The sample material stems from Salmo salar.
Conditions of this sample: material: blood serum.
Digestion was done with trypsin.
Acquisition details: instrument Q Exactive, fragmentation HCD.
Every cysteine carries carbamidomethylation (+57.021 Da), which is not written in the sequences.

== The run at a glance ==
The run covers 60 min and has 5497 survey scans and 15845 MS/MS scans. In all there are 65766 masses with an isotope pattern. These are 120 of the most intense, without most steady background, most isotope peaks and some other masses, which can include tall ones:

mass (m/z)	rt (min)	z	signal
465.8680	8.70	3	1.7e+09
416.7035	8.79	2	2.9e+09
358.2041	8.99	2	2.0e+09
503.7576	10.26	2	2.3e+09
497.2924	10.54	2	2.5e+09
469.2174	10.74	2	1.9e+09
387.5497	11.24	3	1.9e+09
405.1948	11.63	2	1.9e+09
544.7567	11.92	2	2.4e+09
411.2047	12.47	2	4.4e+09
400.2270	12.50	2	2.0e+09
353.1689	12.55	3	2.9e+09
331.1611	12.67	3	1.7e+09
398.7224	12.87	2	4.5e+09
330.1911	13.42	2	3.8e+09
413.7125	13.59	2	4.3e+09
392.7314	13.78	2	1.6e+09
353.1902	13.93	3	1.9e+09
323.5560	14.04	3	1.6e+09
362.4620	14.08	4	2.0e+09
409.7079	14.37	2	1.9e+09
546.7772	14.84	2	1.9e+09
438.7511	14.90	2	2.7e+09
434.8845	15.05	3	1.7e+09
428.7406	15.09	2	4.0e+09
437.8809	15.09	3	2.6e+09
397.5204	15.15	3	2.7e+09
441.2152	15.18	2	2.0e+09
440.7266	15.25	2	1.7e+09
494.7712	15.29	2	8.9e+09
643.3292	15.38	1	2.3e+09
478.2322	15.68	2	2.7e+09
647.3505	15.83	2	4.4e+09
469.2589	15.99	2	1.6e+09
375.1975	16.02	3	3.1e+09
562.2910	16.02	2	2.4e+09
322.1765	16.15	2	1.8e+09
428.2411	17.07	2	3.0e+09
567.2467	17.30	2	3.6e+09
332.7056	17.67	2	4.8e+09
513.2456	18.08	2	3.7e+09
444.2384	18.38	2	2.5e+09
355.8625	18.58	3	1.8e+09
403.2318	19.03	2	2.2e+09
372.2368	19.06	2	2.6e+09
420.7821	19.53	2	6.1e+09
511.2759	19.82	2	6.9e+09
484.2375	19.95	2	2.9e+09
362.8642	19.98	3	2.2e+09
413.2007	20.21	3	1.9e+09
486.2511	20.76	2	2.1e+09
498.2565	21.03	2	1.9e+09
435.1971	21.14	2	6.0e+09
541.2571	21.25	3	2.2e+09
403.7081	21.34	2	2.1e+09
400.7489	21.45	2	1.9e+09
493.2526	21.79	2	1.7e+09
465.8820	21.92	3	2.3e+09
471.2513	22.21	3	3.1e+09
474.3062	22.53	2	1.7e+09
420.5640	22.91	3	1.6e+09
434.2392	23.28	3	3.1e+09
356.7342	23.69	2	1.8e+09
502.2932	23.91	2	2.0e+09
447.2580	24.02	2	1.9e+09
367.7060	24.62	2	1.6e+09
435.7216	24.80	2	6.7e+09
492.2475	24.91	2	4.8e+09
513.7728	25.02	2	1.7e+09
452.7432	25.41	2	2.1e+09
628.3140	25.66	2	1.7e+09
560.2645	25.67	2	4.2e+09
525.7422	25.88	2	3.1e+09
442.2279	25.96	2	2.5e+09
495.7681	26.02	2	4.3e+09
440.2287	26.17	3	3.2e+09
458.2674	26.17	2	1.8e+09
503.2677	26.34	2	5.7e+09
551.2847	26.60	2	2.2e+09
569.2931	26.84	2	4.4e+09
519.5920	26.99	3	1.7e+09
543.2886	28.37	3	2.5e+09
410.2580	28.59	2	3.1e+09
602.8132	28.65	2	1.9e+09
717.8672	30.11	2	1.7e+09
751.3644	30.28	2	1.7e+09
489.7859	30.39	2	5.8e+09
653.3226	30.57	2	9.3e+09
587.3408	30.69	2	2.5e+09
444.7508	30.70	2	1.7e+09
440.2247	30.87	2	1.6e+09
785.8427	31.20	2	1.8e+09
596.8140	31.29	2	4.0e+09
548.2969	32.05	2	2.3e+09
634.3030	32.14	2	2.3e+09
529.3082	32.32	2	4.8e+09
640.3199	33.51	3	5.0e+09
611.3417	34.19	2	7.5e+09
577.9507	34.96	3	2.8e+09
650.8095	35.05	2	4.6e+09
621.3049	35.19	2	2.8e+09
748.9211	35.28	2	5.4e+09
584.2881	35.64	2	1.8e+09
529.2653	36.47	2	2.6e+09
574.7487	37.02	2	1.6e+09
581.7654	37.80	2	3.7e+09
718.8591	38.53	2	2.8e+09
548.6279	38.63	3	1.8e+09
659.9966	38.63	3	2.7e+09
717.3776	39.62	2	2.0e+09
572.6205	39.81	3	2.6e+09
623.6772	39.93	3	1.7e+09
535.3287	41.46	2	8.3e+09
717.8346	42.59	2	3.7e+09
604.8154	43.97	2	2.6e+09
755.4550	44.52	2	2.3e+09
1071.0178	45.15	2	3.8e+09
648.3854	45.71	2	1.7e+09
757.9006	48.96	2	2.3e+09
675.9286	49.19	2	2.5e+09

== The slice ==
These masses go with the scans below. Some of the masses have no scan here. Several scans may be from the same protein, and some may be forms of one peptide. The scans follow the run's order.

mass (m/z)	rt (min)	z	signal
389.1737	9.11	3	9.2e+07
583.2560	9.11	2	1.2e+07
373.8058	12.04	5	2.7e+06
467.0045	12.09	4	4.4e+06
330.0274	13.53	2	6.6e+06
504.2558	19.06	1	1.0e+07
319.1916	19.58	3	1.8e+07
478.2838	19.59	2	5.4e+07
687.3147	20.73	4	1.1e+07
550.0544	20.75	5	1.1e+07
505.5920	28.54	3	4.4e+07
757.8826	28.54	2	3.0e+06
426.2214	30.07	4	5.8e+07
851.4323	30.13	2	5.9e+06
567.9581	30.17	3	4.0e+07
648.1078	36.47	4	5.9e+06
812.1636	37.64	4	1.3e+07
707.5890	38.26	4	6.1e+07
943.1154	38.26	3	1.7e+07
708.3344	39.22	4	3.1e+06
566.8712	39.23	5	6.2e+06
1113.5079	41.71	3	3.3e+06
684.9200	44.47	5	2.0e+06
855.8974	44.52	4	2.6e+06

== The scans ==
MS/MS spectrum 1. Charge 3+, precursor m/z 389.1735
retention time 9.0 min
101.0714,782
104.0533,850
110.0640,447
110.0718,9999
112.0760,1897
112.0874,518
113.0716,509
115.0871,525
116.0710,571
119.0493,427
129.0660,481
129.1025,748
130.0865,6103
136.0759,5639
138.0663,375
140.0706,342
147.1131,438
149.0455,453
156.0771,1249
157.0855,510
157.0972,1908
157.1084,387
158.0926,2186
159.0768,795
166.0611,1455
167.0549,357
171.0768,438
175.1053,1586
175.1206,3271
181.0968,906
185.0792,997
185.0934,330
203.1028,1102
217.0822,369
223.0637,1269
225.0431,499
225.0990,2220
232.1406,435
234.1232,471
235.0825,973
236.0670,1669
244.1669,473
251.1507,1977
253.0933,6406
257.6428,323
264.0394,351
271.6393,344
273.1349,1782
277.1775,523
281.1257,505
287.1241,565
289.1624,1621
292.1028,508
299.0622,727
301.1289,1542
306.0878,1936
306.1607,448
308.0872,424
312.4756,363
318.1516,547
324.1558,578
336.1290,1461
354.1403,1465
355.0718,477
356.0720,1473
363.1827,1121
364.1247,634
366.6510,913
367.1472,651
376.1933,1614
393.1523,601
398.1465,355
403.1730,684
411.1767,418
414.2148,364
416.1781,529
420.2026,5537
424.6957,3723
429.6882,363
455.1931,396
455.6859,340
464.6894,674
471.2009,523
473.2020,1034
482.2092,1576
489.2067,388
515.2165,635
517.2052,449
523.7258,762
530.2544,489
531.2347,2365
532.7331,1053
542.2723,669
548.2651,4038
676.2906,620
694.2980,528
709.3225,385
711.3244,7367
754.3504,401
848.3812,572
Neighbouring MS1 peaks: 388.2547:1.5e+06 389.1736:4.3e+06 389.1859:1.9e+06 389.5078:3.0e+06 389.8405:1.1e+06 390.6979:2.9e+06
Best candidate: TTDHYQGGMR
Confidence in the match: high, 99%
Close rivals: none
Source protein: ferroxidase (cp, A0A1S3KL83)
Fragment assignments: imm(H) (110.0718); y6 (711.3244); internal DH (253.0933); imm(Y) (136.0759); y4 (420.2026); y5 (548.2651); y7++ (424.6957); y1 (175.1206); y5-NH3 (531.2347); internal DH-CO (225.0990); y1-NH3 (158.0926); internal HY-CO (273.1349); a2 (175.1053); y8++ (482.2092); internal HY (301.1289); internal TDH (354.1403); internal TDH-H2O (336.1290); y3 (363.1827); b2 (203.1028); y9++ (532.7331); y8-H2O++ (473.2020); imm(M) (104.0533); imm(Q) (101.0714); y9-H2O++ (523.7258); y4-NH3 (403.1730); y7 (848.3812); y7-NH3++ (416.1781); y6-NH3 (694.2980); imm(R-NH3) (112.0874); internal TDHY (517.2052); y2 (306.1607); b4 (455.1931); y1-H2O (157.1084); internal TD (217.0822); b2-H2O (185.0934)

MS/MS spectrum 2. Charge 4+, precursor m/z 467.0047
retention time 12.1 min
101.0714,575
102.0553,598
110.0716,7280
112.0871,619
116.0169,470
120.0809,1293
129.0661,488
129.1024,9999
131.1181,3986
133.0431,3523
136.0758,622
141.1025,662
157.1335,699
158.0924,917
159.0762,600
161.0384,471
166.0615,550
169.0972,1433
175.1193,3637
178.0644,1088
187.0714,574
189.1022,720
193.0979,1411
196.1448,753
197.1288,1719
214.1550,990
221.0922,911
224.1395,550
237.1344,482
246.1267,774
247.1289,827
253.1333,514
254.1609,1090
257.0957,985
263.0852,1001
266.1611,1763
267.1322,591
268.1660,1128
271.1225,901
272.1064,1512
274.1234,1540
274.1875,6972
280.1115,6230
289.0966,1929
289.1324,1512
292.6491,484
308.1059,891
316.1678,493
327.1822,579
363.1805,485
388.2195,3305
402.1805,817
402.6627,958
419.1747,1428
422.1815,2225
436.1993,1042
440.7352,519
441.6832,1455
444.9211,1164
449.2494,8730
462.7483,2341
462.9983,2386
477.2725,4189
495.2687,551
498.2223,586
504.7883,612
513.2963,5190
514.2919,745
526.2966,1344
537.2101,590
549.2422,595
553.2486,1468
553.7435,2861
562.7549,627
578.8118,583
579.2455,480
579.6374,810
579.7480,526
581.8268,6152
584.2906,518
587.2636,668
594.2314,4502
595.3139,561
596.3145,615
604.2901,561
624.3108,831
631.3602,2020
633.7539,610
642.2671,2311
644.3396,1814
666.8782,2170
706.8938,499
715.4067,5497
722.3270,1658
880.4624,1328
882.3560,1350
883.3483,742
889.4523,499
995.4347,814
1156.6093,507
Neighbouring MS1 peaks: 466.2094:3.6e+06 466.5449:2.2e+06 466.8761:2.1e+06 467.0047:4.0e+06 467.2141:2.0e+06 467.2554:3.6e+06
Best candidate: KCFPAVHKPRPSGEVR
Confidence in the match: high, 99%
Close rivals: none
Source protein: ferroxidase (cp, A0A1S3KL83)
Fragment assignments: y8++ (449.2494); imm(H) (110.0716); y2 (274.1875); internal CF-CO (280.1115); y10++ (581.8268); y13++ (715.4067); y9++ (513.2963); y13+++ (477.2725); y1 (175.1193); imm(C(cam)) (133.0431); y10+++ (388.2195); precursor-NH3++++ isotope (462.9983); precursor-NH3++++ (462.7483); y12++ (666.8782); y11++ (631.3602); y6 (644.3396); internal HK (266.1611); b2-NH3 (272.1064); b2 (289.1324); internal PA (169.0972); b3-NH3 (419.1747); y14+++ (526.2966); y8-NH3 (880.4624); imm(F) (120.0809); y12+++ (444.9211); internal PAV (268.1660); internal PR (254.1609); b3 (436.1993); y1-NH3 (158.0924); b2-H2O (271.1225); internal CF (308.1059); internal PRPSGE (624.3108); y15+++ (579.6374); b5-NH3 (587.2636); internal PA-CO (141.1025); imm(R-NH3) (112.0871); y9-NH3++ (504.7883); internal GE-CO (159.0762); imm(E) (102.0553); b4++ (267.1322); internal GE (187.0714); b5 (604.2901); internal PRPSG (495.2687); y8-NH3++ (440.7352); y13-NH3++ (706.8938); internal FPA (316.1678); internal VH (237.1344)
Probably co-isolated: LCQLCKGDCSR, 3+, precursor 466.21. Ions: b2 (274.1234); b3 (402.1805); y3 (422.1815); y4 (537.2101); y5 (594.2314); y6 (722.3270); y7 (882.3560); y8 (995.4347)

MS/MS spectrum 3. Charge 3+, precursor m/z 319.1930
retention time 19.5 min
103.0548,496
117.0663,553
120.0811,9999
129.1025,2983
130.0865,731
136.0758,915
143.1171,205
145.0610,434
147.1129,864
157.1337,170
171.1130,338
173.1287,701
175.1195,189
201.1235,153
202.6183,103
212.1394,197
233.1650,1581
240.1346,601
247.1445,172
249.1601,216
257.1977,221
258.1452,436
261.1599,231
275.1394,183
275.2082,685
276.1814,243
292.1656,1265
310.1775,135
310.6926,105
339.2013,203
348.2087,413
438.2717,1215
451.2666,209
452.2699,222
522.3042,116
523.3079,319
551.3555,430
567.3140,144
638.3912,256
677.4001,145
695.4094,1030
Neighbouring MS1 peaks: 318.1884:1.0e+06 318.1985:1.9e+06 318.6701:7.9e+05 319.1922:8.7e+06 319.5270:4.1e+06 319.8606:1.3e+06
Best candidate: FIGSIYKK
Confidence in the match: high, 99%
Close rivals: none
Source protein: ferroxidase (cp, A0A1S3KL83)
Fragment assignments: imm(F) (120.0811); y1-H2O (129.1025); a2 (233.1650); internal YK (292.1656); y3 (438.2717); y6 (695.4094); imm(Y) (136.0758); y1 (147.1129); y1-NH3 (130.0865); internal SI-CO (173.1287); y2 (275.2082); internal IGS-H2O (240.1346); internal GS-CO (117.0663); internal IGS (258.1452); internal GS (145.0610); y4 (551.3555); y6++ (348.2087); internal IG (171.1130); y5 (638.3912); y4++ (276.1814); b2 (261.1599); y2-H2O (257.1977); internal IG-CO (143.1171); y6-H2O++ (339.2013); internal SI (201.1235); y6-H2O (677.4001); y5-H2O++ (310.6926)

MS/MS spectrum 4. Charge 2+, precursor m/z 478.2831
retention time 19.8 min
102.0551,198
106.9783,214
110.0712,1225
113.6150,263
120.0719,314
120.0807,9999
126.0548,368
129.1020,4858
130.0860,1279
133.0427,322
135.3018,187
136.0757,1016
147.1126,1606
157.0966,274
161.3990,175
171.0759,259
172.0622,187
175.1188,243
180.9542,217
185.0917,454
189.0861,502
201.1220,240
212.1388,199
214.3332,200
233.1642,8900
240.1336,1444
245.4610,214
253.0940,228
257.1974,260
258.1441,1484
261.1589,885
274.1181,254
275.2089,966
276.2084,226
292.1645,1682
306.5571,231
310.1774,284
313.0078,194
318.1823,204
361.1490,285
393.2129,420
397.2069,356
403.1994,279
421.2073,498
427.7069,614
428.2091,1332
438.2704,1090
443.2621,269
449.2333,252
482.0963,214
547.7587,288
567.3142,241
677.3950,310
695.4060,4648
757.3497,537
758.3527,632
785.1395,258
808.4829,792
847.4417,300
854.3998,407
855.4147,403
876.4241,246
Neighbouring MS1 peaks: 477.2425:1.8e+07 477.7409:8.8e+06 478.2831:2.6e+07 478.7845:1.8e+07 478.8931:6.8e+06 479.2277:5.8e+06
Same neutral mass as scan 3, in a different charge state and at about the same time. Shared peaks include that scan's b2, y1, y2, y3 and y6.
Best candidate: FIGSIYKK
Confidence in the match: high, 99%
Close rivals: none
Source protein: ferroxidase (cp, A0A1S3KL83)
Fragment assignments: imm(F) (120.0807); a2 (233.1642); y1-H2O (129.1020); y6 (695.4060); internal YK (292.1645); y1 (147.1126); internal IGS (258.1441); internal IGS-H2O (240.1336); y1-NH3 (130.0860); y3 (438.2704); imm(Y) (136.0757); y2 (275.2089); b2 (261.1589); y7 (808.4829); internal GSIY (421.2073); y6-H2O (677.3950); y2-H2O (257.1974); internal SI (201.1220); b3 (318.1823)

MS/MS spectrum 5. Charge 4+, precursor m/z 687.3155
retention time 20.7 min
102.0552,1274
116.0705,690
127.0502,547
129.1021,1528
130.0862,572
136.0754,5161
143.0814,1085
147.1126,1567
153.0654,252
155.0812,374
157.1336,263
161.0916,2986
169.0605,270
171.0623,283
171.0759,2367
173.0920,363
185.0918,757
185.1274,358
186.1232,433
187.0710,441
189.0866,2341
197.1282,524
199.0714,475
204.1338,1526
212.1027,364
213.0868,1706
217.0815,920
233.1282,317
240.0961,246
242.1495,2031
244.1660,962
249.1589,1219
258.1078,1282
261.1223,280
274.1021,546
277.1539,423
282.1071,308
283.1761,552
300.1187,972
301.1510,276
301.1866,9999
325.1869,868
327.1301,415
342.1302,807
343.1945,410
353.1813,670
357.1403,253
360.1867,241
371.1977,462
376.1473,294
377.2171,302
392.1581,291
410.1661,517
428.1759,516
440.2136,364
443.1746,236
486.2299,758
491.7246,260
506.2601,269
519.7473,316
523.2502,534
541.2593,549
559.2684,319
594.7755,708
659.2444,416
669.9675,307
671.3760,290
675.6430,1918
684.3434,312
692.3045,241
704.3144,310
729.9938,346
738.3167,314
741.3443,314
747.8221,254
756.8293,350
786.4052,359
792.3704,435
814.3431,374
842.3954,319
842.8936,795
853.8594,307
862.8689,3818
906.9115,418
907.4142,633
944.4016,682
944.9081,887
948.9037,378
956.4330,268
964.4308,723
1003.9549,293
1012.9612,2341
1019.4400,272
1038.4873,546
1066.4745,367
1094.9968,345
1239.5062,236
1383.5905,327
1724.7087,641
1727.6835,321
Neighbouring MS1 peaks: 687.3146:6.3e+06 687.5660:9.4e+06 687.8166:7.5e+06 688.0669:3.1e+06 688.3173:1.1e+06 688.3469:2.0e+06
Best candidate: TSEGALYPDETTDAEKHDDRVDPGK
Confidence in the match: high, 99%
Close rivals: none
Source protein: ferroxidase (cp, A0A1S3KL83)
Fragment assignments: y3 (301.1866); imm(Y) (136.0754); a2 (161.0916); b2-H2O (171.0759); b2 (189.0866); y18++ (1012.9612); internal GAL (242.1495); y18+++ (675.6430); internal PD (213.0868); y1 (147.1126); y1-H2O (129.1021); y2 (204.1338); internal EGA (258.1078); imm(E) (102.0552); internal LY-CO (249.1589); b3-H2O (300.1187); internal SE (217.0815); internal PDE (342.1302); internal DDRV (486.2299); internal PD-CO (185.0918); y17++ (964.4308); y16++ isotope (907.4142); y1-NH3 (130.0862); y3-H2O (283.1761); b6-H2O (541.2593); internal SEG (274.1021); y9 (1038.4873); b5-H2O (428.1759); internal SE-H2O (199.0714); internal EG (187.0710); y2-H2O (186.1232); internal LY (277.1539); y16++ (906.9115); internal PDETTD (659.2444); internal PG (155.0812); y7 (786.4052); internal AL (185.1274); y19+++ (729.9938); y15++ (842.3954); b6 (559.2684); internal YP-CO (233.1282); y9++ (519.7473); y13++ (741.3443); b7-H2O (704.3144); internal YPD (376.1473); y18-H2O++ (1003.9549); y6 (671.3760); internal YP (261.1223); y8+++ (301.1510); internal EG-H2O (169.0605); internal AL-CO (157.1336); b4-H2O (357.1403); internal EGA-H2O (240.0961); internal PDET (443.1746)

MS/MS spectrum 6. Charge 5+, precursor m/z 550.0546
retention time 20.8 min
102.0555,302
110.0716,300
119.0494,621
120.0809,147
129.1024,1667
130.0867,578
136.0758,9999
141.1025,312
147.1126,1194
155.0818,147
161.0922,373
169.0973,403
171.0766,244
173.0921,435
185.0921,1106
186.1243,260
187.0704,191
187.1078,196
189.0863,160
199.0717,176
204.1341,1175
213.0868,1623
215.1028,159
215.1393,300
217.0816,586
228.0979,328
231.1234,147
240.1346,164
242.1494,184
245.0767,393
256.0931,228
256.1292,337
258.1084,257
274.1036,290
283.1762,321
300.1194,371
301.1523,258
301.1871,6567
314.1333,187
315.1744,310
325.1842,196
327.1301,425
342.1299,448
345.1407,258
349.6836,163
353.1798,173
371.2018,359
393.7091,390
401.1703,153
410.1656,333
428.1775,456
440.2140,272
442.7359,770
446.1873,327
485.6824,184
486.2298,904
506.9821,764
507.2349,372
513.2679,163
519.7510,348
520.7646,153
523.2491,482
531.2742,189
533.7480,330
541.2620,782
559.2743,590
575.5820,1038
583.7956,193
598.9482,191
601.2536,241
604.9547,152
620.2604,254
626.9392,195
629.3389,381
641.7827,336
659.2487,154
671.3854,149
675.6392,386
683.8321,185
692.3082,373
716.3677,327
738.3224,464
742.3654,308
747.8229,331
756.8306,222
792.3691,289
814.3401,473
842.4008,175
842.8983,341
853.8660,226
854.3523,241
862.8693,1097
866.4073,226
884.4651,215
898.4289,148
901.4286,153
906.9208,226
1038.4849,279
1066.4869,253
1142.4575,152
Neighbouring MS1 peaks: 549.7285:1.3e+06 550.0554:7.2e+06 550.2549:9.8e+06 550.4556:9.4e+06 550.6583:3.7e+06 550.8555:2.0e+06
The same neutral mass as scan 5, at another charge and at about the same time. Recurring here: scan 5's y3, y6, y8+++, y9, y9++, y15++, y16++ and y18+++.
Best candidate: TSEGALYPDETTDAEKHDDRVDPGK
Confidence in the match: high, 99%
Close rivals: none
Source protein: ferroxidase (cp, A0A1S3KL83)
Fragment assignments: imm(Y) (136.0758); y3 (301.1871); y1-H2O (129.1024); internal PD (213.0868); y1 (147.1126); y2 (204.1341); internal PD-CO (185.0921); internal DDRV (486.2298); b6-H2O (541.2620); b6 (559.2743); internal SE (217.0816); y1-NH3 (130.0867); b5-H2O (428.1775); internal PDE (342.1299); internal DE (245.0767); y7++ (393.7091); y18+++ (675.6392); a2 (161.0922); b3-H2O (300.1194); internal DRV (371.2018); y9++ (519.7510); y15++ isotope (842.8983); b5 (446.1873); y3-H2O (283.1762); imm(E) (102.0555); imm(H) (110.0716); internal SEG (274.1036); y9 (1038.4849); y2-H2O (186.1243); y8+++ (301.1523); internal SEGA (345.1407); internal EGA (258.1084); b2-H2O (171.0766); internal SEG-H2O (256.0931); y16++ (906.9208); y2-NH3 (187.1078); y10++ (583.7956); internal EG (187.0704); a6 (531.2742); y12++ (683.8321); internal GAL (242.1494); internal SE-H2O (199.0717); y15++ (842.4008); b2 (189.0863); internal VD (215.1028); internal PDETTD (659.2487); y8 (901.4286); y16+++ (604.9547); y6 (671.3854); internal PG (155.0818)

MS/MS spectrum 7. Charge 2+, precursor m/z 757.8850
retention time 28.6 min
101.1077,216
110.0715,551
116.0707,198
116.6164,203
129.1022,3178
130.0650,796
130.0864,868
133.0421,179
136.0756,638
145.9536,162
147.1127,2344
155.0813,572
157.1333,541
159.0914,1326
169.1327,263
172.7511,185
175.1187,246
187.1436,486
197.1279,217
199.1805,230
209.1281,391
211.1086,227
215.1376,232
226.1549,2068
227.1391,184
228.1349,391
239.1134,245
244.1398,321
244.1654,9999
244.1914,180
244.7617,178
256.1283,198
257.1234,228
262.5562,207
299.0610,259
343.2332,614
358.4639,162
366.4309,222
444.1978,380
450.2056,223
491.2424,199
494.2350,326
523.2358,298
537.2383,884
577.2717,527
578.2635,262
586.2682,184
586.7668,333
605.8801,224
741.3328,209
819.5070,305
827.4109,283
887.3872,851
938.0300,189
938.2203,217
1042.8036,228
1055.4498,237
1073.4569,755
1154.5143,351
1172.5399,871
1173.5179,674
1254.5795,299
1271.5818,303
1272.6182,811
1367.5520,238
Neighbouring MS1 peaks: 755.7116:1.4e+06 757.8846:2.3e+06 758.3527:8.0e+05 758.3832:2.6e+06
Best candidate: PGTTHTYEWVVPK
Confidence in the match: high, 99%
Close rivals: none
Source protein: ferroxidase (cp, A0A1S3KL83)
Fragment assignments: y2 (244.1654); y1-H2O (129.1022); y1 (147.1127); y2-H2O (226.1549); imm(W) (159.0914); b9++ (537.2383); b10 (1172.5399); y1-NH3 (130.0864); b8 (887.3872); b9 (1073.4569); imm(Y) (136.0756); y3 (343.2332); b2 (155.0813); imm(H) (110.0715); b6-H2O (577.2717); a3 (228.1349); b8++ (444.1978); b10-H2O (1154.5143); b10++ (586.7668); b5 (494.2350); internal VP-CO (169.1327); internal YEWV (578.2635); internal TH (239.1134); b9-H2O (1055.4498); internal VP (197.1279); imm(K) (101.1077); b3 (256.1283); y2-NH3 (227.1391)

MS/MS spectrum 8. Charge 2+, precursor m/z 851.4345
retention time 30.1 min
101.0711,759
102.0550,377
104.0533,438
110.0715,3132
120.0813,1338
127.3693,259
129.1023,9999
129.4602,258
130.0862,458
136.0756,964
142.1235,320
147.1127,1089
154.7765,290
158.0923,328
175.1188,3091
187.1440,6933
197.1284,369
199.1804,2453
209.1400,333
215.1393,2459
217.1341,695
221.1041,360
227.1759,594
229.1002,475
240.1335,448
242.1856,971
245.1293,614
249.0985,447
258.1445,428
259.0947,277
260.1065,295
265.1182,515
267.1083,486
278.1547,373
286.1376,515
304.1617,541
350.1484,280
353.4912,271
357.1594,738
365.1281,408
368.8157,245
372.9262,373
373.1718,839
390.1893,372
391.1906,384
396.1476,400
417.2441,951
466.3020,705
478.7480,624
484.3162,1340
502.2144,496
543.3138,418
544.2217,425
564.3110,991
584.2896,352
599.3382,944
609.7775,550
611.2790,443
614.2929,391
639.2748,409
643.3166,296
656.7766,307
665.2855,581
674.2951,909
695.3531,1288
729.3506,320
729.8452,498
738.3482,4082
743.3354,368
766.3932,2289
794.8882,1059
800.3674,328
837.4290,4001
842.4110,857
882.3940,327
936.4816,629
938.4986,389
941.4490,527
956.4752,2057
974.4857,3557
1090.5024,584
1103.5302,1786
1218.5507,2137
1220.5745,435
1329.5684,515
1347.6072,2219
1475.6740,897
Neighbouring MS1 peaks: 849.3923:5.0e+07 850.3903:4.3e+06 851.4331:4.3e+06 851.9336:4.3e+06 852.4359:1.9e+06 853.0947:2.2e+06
Best candidate: LLKEDEHAAMFLER
Confidence in the match: high, 99%
Close rivals: none
Source protein: ferroxidase (cp, A0A1S3KL83)
Fragment assignments: y12++ (738.3482); y7 (837.4290); y8 (974.4857); imm(H) (110.0715); y1 (175.1188); a2 (199.1804); y6 (766.3932); y11 (1347.6072); y10 (1218.5507); y8-H2O (956.4752); y9 (1103.5302); b4 (484.3162); imm(F) (120.0813); y5 (695.3531); y13++ (794.8882); y4 (564.3110); internal LK (242.1856); y3 (417.2441); b5 (599.3382); y11++ (674.2951); y12 (1475.6740); internal KED (373.1718); b4-H2O (466.3020); b8 (936.4816); y8-H2O++ (478.7480); b2 (227.1759); y11-H2O++ (665.2855); y10++ (609.7775); y2 (304.1617); y11-H2O (1329.5684); y12-NH3++ (729.8452); internal KEDE (502.2144); internal EH (267.1083); internal KE-H2O (240.1335); internal EH-H2O (249.0985); imm(M) (104.0533); internal KE (258.1445); imm(E) (102.0550); y1-NH3 (158.0923); y12-H2O++ (729.3506); b11++ (643.3166)

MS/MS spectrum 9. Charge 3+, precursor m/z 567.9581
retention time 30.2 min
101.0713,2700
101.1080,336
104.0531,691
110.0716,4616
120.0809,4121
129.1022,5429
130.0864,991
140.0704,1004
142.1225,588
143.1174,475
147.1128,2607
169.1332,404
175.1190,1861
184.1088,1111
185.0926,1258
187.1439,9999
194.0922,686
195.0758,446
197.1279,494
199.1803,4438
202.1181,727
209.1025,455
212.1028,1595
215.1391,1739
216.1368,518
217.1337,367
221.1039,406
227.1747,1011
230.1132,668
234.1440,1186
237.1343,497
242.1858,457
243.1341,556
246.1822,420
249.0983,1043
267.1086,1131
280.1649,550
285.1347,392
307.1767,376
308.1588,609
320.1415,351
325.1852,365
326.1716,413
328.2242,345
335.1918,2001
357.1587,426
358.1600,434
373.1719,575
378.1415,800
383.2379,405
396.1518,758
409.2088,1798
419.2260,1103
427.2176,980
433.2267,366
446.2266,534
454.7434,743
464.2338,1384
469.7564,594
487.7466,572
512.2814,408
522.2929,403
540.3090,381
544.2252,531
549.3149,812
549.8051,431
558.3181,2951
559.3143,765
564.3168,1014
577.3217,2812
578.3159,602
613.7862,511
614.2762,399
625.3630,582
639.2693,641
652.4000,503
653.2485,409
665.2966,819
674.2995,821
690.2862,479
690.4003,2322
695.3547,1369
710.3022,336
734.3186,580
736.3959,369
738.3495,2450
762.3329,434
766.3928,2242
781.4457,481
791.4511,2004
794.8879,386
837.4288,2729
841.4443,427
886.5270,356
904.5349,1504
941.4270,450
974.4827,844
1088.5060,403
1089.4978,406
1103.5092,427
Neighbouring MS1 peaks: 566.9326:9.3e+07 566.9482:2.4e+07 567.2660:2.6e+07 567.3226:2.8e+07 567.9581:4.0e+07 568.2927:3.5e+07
The same neutral mass as scan 8, in a different charge state and at about the same time. Recurring here: scan 8's y5, y6, y7, y8, y9, y11++, y12++ and y13++.
Best candidate: LLKEDEHAAMFLER
Confidence in the match: high, 99%
Close rivals: none
Source protein: ferroxidase (cp, A0A1S3KL83)
Fragment assignments: imm(H) (110.0716); a2 (199.1803); imm(F) (120.0809); y7 (837.4288); y12++ (738.3495); y6 (766.3928); y1 (175.1190); y5 (695.3547); b4-NH3++ (234.1440); y7++ (419.2260); y4 (564.3168); b2 (227.1747); y8 (974.4827); y11++ (674.2995); y11-H2O++ (665.2966); imm(M) (104.0531); internal KED (373.1719); y8++ (487.7466); y9 (1103.5092); b3-H2O++ (169.1332); y13++ (794.8879); b7++ (433.2267); imm(K) (101.1080)

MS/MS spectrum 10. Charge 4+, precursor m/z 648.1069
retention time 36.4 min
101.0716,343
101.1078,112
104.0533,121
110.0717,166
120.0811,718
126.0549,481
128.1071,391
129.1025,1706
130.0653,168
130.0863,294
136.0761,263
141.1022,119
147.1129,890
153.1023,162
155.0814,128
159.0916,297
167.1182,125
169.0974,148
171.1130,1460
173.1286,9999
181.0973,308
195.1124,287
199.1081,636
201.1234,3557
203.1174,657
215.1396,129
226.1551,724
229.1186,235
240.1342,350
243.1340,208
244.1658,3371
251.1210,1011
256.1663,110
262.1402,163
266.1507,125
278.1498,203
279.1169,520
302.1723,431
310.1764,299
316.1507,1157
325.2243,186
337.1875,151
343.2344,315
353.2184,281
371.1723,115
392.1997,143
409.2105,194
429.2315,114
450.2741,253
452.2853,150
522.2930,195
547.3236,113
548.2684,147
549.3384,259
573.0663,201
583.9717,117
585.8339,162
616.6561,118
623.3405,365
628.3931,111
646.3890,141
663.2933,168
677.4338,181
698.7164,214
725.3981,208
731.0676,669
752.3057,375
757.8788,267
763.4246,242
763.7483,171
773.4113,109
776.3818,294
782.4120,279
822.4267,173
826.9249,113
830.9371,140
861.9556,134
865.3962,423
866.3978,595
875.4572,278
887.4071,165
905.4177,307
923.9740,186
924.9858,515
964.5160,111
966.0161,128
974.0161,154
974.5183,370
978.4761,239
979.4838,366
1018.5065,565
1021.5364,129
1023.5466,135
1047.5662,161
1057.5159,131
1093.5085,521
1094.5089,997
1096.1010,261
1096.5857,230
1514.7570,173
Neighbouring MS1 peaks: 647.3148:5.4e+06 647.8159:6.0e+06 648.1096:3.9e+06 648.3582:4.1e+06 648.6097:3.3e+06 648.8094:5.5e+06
Relative to scan 7, this peptide measures about 1074.64 Da heavier. Shared peaks include scan 7's y1, y2 and y3.
Best candidate: TVTPPPAALVKPGTTHTYEWVVPK
Confidence in the match: fairly high, 90%
Close rivals: none
Source protein: ferroxidase (cp, A0A1S3KL83)
Fragment assignments: a2 (173.1286); b2 (201.1234); y2 (244.1658); y1-H2O (129.1025); internal TP-CO (171.1130); y1 (147.1129); y2-H2O (226.1551); y20+++ (731.0676); internal TP (199.1081); b3 (302.1723); internal PAA (240.1342); y3 (343.2344); internal TP-H2O (181.0973); imm(W) (159.0916); y1-NH3 (130.0863); internal PP (195.1124); internal PAAL (353.2184); y13++ (757.8788); imm(Y) (136.0761); y20++ (1096.1010); internal PPAALV (549.3384); internal PPAAL (450.2741); y21+++ (763.4246); y19+++ (698.7164); y3-H2O (325.2243); y13 (1514.7570); imm(H) (110.0717); y19++ (1047.5662); internal PPAA (337.1875); internal PAALV (452.2853); internal PA (169.0974); y8 (1021.5364); internal PG (155.0814); internal PPA (266.1507); internal PP-CO (167.1182); internal PA-CO (141.1022); internal PPPAAL (547.3236); imm(K) (101.1078); internal AAL (256.1663)

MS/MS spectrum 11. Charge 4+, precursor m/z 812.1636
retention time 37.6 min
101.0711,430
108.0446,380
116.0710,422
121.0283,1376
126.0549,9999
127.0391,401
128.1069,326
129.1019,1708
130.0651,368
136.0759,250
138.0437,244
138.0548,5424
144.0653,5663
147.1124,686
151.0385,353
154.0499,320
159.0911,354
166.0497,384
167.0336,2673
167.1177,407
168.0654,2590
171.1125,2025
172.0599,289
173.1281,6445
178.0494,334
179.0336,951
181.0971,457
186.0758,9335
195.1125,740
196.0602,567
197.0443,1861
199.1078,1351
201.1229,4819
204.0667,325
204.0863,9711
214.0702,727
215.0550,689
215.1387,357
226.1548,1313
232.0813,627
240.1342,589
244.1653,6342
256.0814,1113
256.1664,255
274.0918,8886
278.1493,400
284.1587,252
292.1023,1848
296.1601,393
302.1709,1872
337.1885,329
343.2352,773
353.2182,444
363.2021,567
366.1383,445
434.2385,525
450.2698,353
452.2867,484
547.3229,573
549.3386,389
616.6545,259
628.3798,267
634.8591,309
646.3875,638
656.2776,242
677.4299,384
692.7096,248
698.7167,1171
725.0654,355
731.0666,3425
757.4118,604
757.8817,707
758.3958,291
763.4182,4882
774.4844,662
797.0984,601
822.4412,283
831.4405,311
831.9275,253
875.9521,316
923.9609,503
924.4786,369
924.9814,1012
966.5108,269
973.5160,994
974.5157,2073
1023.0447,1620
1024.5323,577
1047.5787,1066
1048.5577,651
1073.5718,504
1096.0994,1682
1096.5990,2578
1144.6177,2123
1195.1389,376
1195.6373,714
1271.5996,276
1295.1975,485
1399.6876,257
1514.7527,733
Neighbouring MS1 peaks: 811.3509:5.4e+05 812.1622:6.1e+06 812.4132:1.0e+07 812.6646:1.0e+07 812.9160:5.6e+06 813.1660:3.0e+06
Best candidate: TVTPPPAALVKPGTTHTYEWVVPK plus O-linked sugar of composition HexNAc1Hex1NeuAc1 (+656.228 Da), site not determined
Confidence in the match: fairly high, 90%
Close rivals: none
Source protein: ferroxidase (cp, A0A1S3KL83)
Fragment assignments: HexNAc (204.0863); HexNAc-H2O (186.0758); NeuAc-H2O (274.0918); a2 (173.1281); y2 (244.1653); HexNAc fragment (144.0653); HexNAc fragment (138.0548); y21+++ (763.4182); b2 (201.1229); y20+++ (731.0666); HexNAc-2H2O (168.0654); y20++ isotope (1096.5990); y21++ (1144.6177); internal TP-CO (171.1125); b3 (302.1709); NeuAc (292.1023); y1-H2O (129.1019); y20++ (1096.0994); internal TP (199.1078); y2-H2O (226.1548); y19+++ (698.7167); y19++ (1047.5787); y3 (343.2352); internal PP (195.1125); y13 (1514.7527); y22++ isotope (1195.6373); y13++ (757.8817); y1 (147.1124); y6 (757.4118); y22+++ (797.0984); internal PAA (240.1342); internal PPPAAL (547.3229); internal PPPA (363.2021); internal PPPAA (434.2385); Y0++ (1295.1975); internal PAALV (452.2867); internal TP-H2O (181.0971); HexHexNAc (366.1383); internal PAAL (353.2182); internal PP-CO (167.1177); internal TPP-H2O (278.1493); internal TPP (296.1601); internal PPAALV (549.3386); y22++ (1195.1389); imm(W) (159.0911); internal PPAAL (450.2698); internal PPAA (337.1885); y5 (628.3798); y12-H2O (1399.6876); internal AAL (256.1664); b3-H2O (284.1587); imm(Y) (136.0759)

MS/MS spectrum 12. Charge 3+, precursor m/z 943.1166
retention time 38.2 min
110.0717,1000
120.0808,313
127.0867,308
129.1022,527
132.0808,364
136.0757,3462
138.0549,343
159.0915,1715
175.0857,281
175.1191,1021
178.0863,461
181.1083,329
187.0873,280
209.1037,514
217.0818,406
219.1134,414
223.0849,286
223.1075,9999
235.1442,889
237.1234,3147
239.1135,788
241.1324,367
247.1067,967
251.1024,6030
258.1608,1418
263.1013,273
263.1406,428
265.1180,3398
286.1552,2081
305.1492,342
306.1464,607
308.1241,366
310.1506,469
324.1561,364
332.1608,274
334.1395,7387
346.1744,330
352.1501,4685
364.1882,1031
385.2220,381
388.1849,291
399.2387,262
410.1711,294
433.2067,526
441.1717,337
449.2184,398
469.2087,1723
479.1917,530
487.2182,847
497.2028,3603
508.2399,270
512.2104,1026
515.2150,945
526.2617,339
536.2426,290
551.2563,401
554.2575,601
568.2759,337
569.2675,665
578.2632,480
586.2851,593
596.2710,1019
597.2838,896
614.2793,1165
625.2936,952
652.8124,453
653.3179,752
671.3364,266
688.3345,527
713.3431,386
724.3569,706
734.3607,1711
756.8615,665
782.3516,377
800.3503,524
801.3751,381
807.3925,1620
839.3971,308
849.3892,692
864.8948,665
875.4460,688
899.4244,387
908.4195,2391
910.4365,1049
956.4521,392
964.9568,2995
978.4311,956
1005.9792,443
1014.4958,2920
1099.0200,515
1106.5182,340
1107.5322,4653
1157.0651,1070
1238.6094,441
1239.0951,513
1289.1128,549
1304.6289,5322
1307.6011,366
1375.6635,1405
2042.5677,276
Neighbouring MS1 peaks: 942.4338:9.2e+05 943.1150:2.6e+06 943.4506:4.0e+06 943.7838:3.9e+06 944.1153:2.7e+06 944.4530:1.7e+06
Best candidate: SYTYVWVLSDTHAPTKEDTNCLAR
Confidence in the match: high, 99%
Close rivals: none
Source protein: ferroxidase (cp, A0A1S3KL83)
Fragment assignments: a2 (223.1075); b3-H2O (334.1395); b2 (251.1024); y11 (1304.6289); b3 (352.1501); y19++ (1107.5322); b4-H2O (497.2028); imm(Y) (136.0757); internal YT (265.1180); internal YT-CO (237.1234); y17++ (964.9568); y18++ (1014.4958); y16++ (908.4195); internal VW (286.1552); imm(W) (159.0915); y6 (734.3607); y14++ (807.3925); internal VW-CO (258.1608); y12 (1375.6635); b5 (614.2793); y20++ (1157.0651); internal TYV (364.1882); y1 (175.1191); b5-H2O (596.2710); imm(H) (110.0717); internal YT-H2O (247.1067); y8 (978.4311); b4 (515.2150); internal YV-CO (235.1442); a4 (487.2182); internal TH (239.1135); y7 (849.3892); y13++ (756.8615); y15++ (864.8948); a5 (586.2851); y22++ (1289.1128); y12++ (688.3345); b6 (800.3503); y19-NH3++ (1099.0200); internal HA (209.1037); internal THA (310.1506); y11++ (652.8124); y18-NH3++ (1005.9792); y21++ (1238.6094); internal YV (263.1406); internal DT (217.0818); internal YVW (449.2184); y17-NH3++ (956.4521); b7 (899.4244); internal VWV (385.2220); b6-H2O (782.3516); a3 (324.1561); y9 (1106.5182); internal SDTH (441.1717); internal TYV-H2O (346.1744); internal HA-CO (181.1083); internal WVL (399.2387)

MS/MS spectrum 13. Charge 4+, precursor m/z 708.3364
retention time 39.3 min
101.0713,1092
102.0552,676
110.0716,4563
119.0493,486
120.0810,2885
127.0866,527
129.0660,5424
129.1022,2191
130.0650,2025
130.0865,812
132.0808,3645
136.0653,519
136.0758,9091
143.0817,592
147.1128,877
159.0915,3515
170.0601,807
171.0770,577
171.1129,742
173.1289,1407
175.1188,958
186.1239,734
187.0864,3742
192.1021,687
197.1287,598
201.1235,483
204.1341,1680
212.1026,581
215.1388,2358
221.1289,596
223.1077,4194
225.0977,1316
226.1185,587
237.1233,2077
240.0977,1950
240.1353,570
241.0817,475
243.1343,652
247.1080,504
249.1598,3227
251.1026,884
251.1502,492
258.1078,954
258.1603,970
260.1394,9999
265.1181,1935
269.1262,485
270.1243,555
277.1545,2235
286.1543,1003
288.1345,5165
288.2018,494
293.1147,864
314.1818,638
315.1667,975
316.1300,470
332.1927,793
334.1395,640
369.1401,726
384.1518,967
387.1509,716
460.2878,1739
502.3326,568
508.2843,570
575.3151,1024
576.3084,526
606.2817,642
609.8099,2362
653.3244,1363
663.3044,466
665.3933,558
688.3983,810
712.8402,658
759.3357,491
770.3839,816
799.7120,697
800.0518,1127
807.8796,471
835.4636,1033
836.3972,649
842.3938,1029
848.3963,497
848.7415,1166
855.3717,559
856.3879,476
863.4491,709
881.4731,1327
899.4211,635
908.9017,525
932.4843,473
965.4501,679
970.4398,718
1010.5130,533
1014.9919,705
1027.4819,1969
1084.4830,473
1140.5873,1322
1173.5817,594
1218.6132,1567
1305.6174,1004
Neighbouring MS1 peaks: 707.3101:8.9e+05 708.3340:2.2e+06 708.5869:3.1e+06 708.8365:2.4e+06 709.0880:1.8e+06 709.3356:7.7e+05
Best candidate: TWEQEMYHGLIHSPGNDFIDKQGK
Confidence in the match: fairly high, 90%
Close rivals: none
Source protein: ferroxidase (cp, A0A1S3KL83)
Fragment assignments: a2 (260.1394); imm(Y) (136.0758); b2 (288.1345); imm(H) (110.0716); imm(W) (159.0915); imm(F) (120.0810); y11++ (609.8099); y1-H2O (129.1022); y4 (460.2878); y2 (204.1341); y11 (1218.6132); y12++ (653.3244); imm(Q) (101.0713); y7 (835.4636); y5 (575.3151); y3-NH3 (315.1667); internal PGND (384.1518); y1 (147.1128); y1-NH3 (130.0865); y6 (688.3983); y3 (332.1927); y2-H2O (186.1239); internal EQE-H2O (369.1401); internal EQE (387.1509); y16++ (863.4491); imm(E) (102.0552); y3-H2O (314.1818); b2-H2O (270.1243); y22+++ (848.3963); internal PGN (269.1262); y8-H2O (932.4843)

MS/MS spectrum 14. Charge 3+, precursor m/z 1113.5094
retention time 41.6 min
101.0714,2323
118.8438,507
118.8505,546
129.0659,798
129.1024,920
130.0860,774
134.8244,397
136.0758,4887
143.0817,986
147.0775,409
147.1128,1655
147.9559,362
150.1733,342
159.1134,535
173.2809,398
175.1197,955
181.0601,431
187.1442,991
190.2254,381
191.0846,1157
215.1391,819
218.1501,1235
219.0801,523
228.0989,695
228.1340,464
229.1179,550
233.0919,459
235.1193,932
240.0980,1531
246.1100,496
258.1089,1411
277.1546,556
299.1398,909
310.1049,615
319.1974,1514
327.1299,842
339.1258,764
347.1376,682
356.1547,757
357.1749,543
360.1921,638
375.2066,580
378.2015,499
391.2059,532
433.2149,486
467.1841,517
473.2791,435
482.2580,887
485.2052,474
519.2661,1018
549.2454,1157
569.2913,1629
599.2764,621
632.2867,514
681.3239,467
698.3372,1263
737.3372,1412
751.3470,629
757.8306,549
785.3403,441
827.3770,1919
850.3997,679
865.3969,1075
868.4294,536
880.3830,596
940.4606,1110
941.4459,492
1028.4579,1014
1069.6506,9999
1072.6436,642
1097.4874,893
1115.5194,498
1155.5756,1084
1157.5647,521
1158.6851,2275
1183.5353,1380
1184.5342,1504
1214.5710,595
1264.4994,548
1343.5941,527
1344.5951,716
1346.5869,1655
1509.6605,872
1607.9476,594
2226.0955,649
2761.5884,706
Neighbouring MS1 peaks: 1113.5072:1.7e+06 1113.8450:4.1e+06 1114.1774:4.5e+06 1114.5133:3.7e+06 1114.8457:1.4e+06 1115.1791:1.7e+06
Best candidate: SMQPHGVQYSVEQSGTLYYNELEESYTAK
Confidence in the match: high, 99%
Close rivals: none
Source protein: ferroxidase (cp, A0A1S3KL83)
Fragment assignments: imm(Y) (136.0758); imm(Q) (101.0714); y7 (827.3770); y1 (147.1128); y11 (1346.5869); y5 (569.2913); y3 (319.1974); y10 isotope (1184.5342); b7 (737.3372); y10 (1183.5353); y6 (698.3372); y2 (218.1501); a2 (191.0846); b10-H2O++ (549.2454); y8 (940.4606); b8 (865.3969); internal PHGVQ (519.2661); b9 (1028.4579); y1-H2O (129.1024); b10-H2O (1097.4874); y4 (482.2580); y12 (1509.6605); y1-NH3 (130.0860); b12 isotope (1344.5951); internal SGT-H2O (228.0989); b3 (347.1376); internal TLY-H2O (360.1921); b11-NH3++ (599.2764); b11 (1214.5710); internal VEQ (357.1749); internal PHGV (391.2059); b12 (1343.5941); b2 (219.0801); internal TLY (378.2015); internal SGT (246.1100)

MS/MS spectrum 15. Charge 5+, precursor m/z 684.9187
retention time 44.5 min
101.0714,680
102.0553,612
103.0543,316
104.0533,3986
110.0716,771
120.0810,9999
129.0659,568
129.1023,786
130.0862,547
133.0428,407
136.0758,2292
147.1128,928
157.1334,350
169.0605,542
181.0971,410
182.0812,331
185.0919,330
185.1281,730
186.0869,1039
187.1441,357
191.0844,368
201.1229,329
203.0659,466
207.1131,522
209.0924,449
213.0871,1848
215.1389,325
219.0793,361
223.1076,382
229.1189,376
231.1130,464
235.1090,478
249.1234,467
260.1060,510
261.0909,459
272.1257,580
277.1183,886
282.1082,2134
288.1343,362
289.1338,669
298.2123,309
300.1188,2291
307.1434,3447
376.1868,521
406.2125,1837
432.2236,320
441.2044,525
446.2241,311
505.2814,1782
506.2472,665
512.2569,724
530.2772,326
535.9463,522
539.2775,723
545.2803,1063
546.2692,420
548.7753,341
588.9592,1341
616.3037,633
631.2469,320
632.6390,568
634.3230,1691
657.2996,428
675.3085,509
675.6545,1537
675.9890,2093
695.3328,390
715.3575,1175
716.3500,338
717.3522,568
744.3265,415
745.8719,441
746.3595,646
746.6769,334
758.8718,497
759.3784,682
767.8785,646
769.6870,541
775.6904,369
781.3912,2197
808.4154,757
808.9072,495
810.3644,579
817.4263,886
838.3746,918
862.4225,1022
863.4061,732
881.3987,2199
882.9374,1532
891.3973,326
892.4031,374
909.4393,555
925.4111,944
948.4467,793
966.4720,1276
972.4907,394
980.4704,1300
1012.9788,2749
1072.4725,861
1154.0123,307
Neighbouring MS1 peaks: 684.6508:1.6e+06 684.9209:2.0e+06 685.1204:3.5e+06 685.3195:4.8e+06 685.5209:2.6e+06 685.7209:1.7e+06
Best candidate: RDVMNVFPHISHTVMMEPDSMGQFEVVCK
Confidence in the match: high, 99%
Close rivals: none
Source protein: ferroxidase (cp, A0A1S3KL83)
Fragment assignments: imm(F) (120.0810); imm(M) (104.0533); y2 (307.1434); b17++ (1012.9788); internal PDS (300.1188); y6 (781.3912); internal PDS-H2O (282.1082); b17+++ isotope (675.9890); internal PD (213.0871); y3 (406.2125); y4 (505.2814); y5 (634.3230); b17+++ (675.6545); b15++ (882.9374); b15+++ (588.9592); y8 (966.4720); b6 (715.3575); b14+++ (545.2803); internal GQ (186.0869); b7 (862.4225); y1 (147.1128); internal FE (277.1183); b14++ (817.4263); b16++ (948.4467); y1-H2O (129.1023); imm(H) (110.0716); b14-H2O++ (808.4154); b13+++ (512.2569); b13-NH3++ (759.3784); imm(Q) (101.0714); y2-H2O (289.1338); b13++ (767.8785); y5-H2O (616.3037); imm(E) (102.0553); b16+++ (632.6390); b12++ (717.3522); y7 (909.4393); y1-NH3 (130.0862); internal FEV (376.1868); internal VC (260.1060); b13-H2O++ (758.8718); b14-NH3++ (808.9072); internal FE-CO (249.1234); internal DS (203.0659); internal ME (261.0909); imm(C(cam)) (133.0428); internal EV (229.1189); y20+++ (775.6904); internal SM-CO (191.0844); internal SM (219.0793); b9++ (548.7753); internal PD-CO (185.0919); internal IS (201.1229); y7-H2O++ (446.2241); b20-NH3++ (1154.0123)

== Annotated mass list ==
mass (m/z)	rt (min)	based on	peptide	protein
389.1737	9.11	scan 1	TTDHYQGGMR	ferroxidase (A0A1S3KL83)
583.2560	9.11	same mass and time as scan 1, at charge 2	TTDHYQGGMR	ferroxidase (A0A1S3KL83)
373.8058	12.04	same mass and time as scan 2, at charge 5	KCFPAVHKPRPSGEVR	ferroxidase (A0A1S3KL83)
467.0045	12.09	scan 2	KCFPAVHKPRPSGEVR	ferroxidase (A0A1S3KL83)
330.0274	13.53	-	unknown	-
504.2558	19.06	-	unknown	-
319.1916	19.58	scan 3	FIGSIYKK	ferroxidase (A0A1S3KL83)
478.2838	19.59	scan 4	FIGSIYKK	ferroxidase (A0A1S3KL83)
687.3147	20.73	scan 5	TSEGALYPDETTDAEKHDDRVDPGK	ferroxidase (A0A1S3KL83)
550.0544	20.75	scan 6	TSEGALYPDETTDAEKHDDRVDPGK	ferroxidase (A0A1S3KL83)
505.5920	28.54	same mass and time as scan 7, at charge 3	PGTTHTYEWVVPK	ferroxidase (A0A1S3KL83)
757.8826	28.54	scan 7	PGTTHTYEWVVPK	ferroxidase (A0A1S3KL83)
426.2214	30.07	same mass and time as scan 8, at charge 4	LLKEDEHAAMFLER	ferroxidase (A0A1S3KL83)
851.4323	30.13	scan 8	LLKEDEHAAMFLER	ferroxidase (A0A1S3KL83)
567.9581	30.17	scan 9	LLKEDEHAAMFLER	ferroxidase (A0A1S3KL83)
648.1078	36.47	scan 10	TVTPPPAALVKPGTTHTYEWVVPK	ferroxidase (A0A1S3KL83)
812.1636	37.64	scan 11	TVTPPPAALVKPGTTHTYEWVVPK plus O-linked sugar of composition HexNAc1Hex1NeuAc1 (+656.228 Da), site not determined	ferroxidase (A0A1S3KL83)
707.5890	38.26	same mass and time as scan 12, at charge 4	SYTYVWVLSDTHAPTKEDTNCLAR	ferroxidase (A0A1S3KL83)
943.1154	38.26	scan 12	SYTYVWVLSDTHAPTKEDTNCLAR	ferroxidase (A0A1S3KL83)
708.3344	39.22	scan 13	TWEQEMYHGLIHSPGNDFIDKQGK	ferroxidase (A0A1S3KL83)
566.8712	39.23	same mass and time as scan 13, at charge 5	TWEQEMYHGLIHSPGNDFIDKQGK	ferroxidase (A0A1S3KL83)
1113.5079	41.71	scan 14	SMQPHGVQYSVEQSGTLYYNELEESYTAK	ferroxidase (A0A1S3KL83)
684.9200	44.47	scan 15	RDVMNVFPHISHTVMMEPDSMGQFEVVCK	ferroxidase (A0A1S3KL83)
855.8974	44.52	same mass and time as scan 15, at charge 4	RDVMNVFPHISHTVMMEPDSMGQFEVVCK	ferroxidase (A0A1S3KL83)

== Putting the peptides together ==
- Scans 1, 2, 3, 4, 5, 6, 7, 8, 9, 10, 11, 12, 13, 14 and 15: 11 peptides of ferroxidase (cp, A0A1S3KL83). These scans cover residues 48-61, 132-180, 400-415, 516-544, 555-578, 726-764 and 804-835 of its 1122 residues.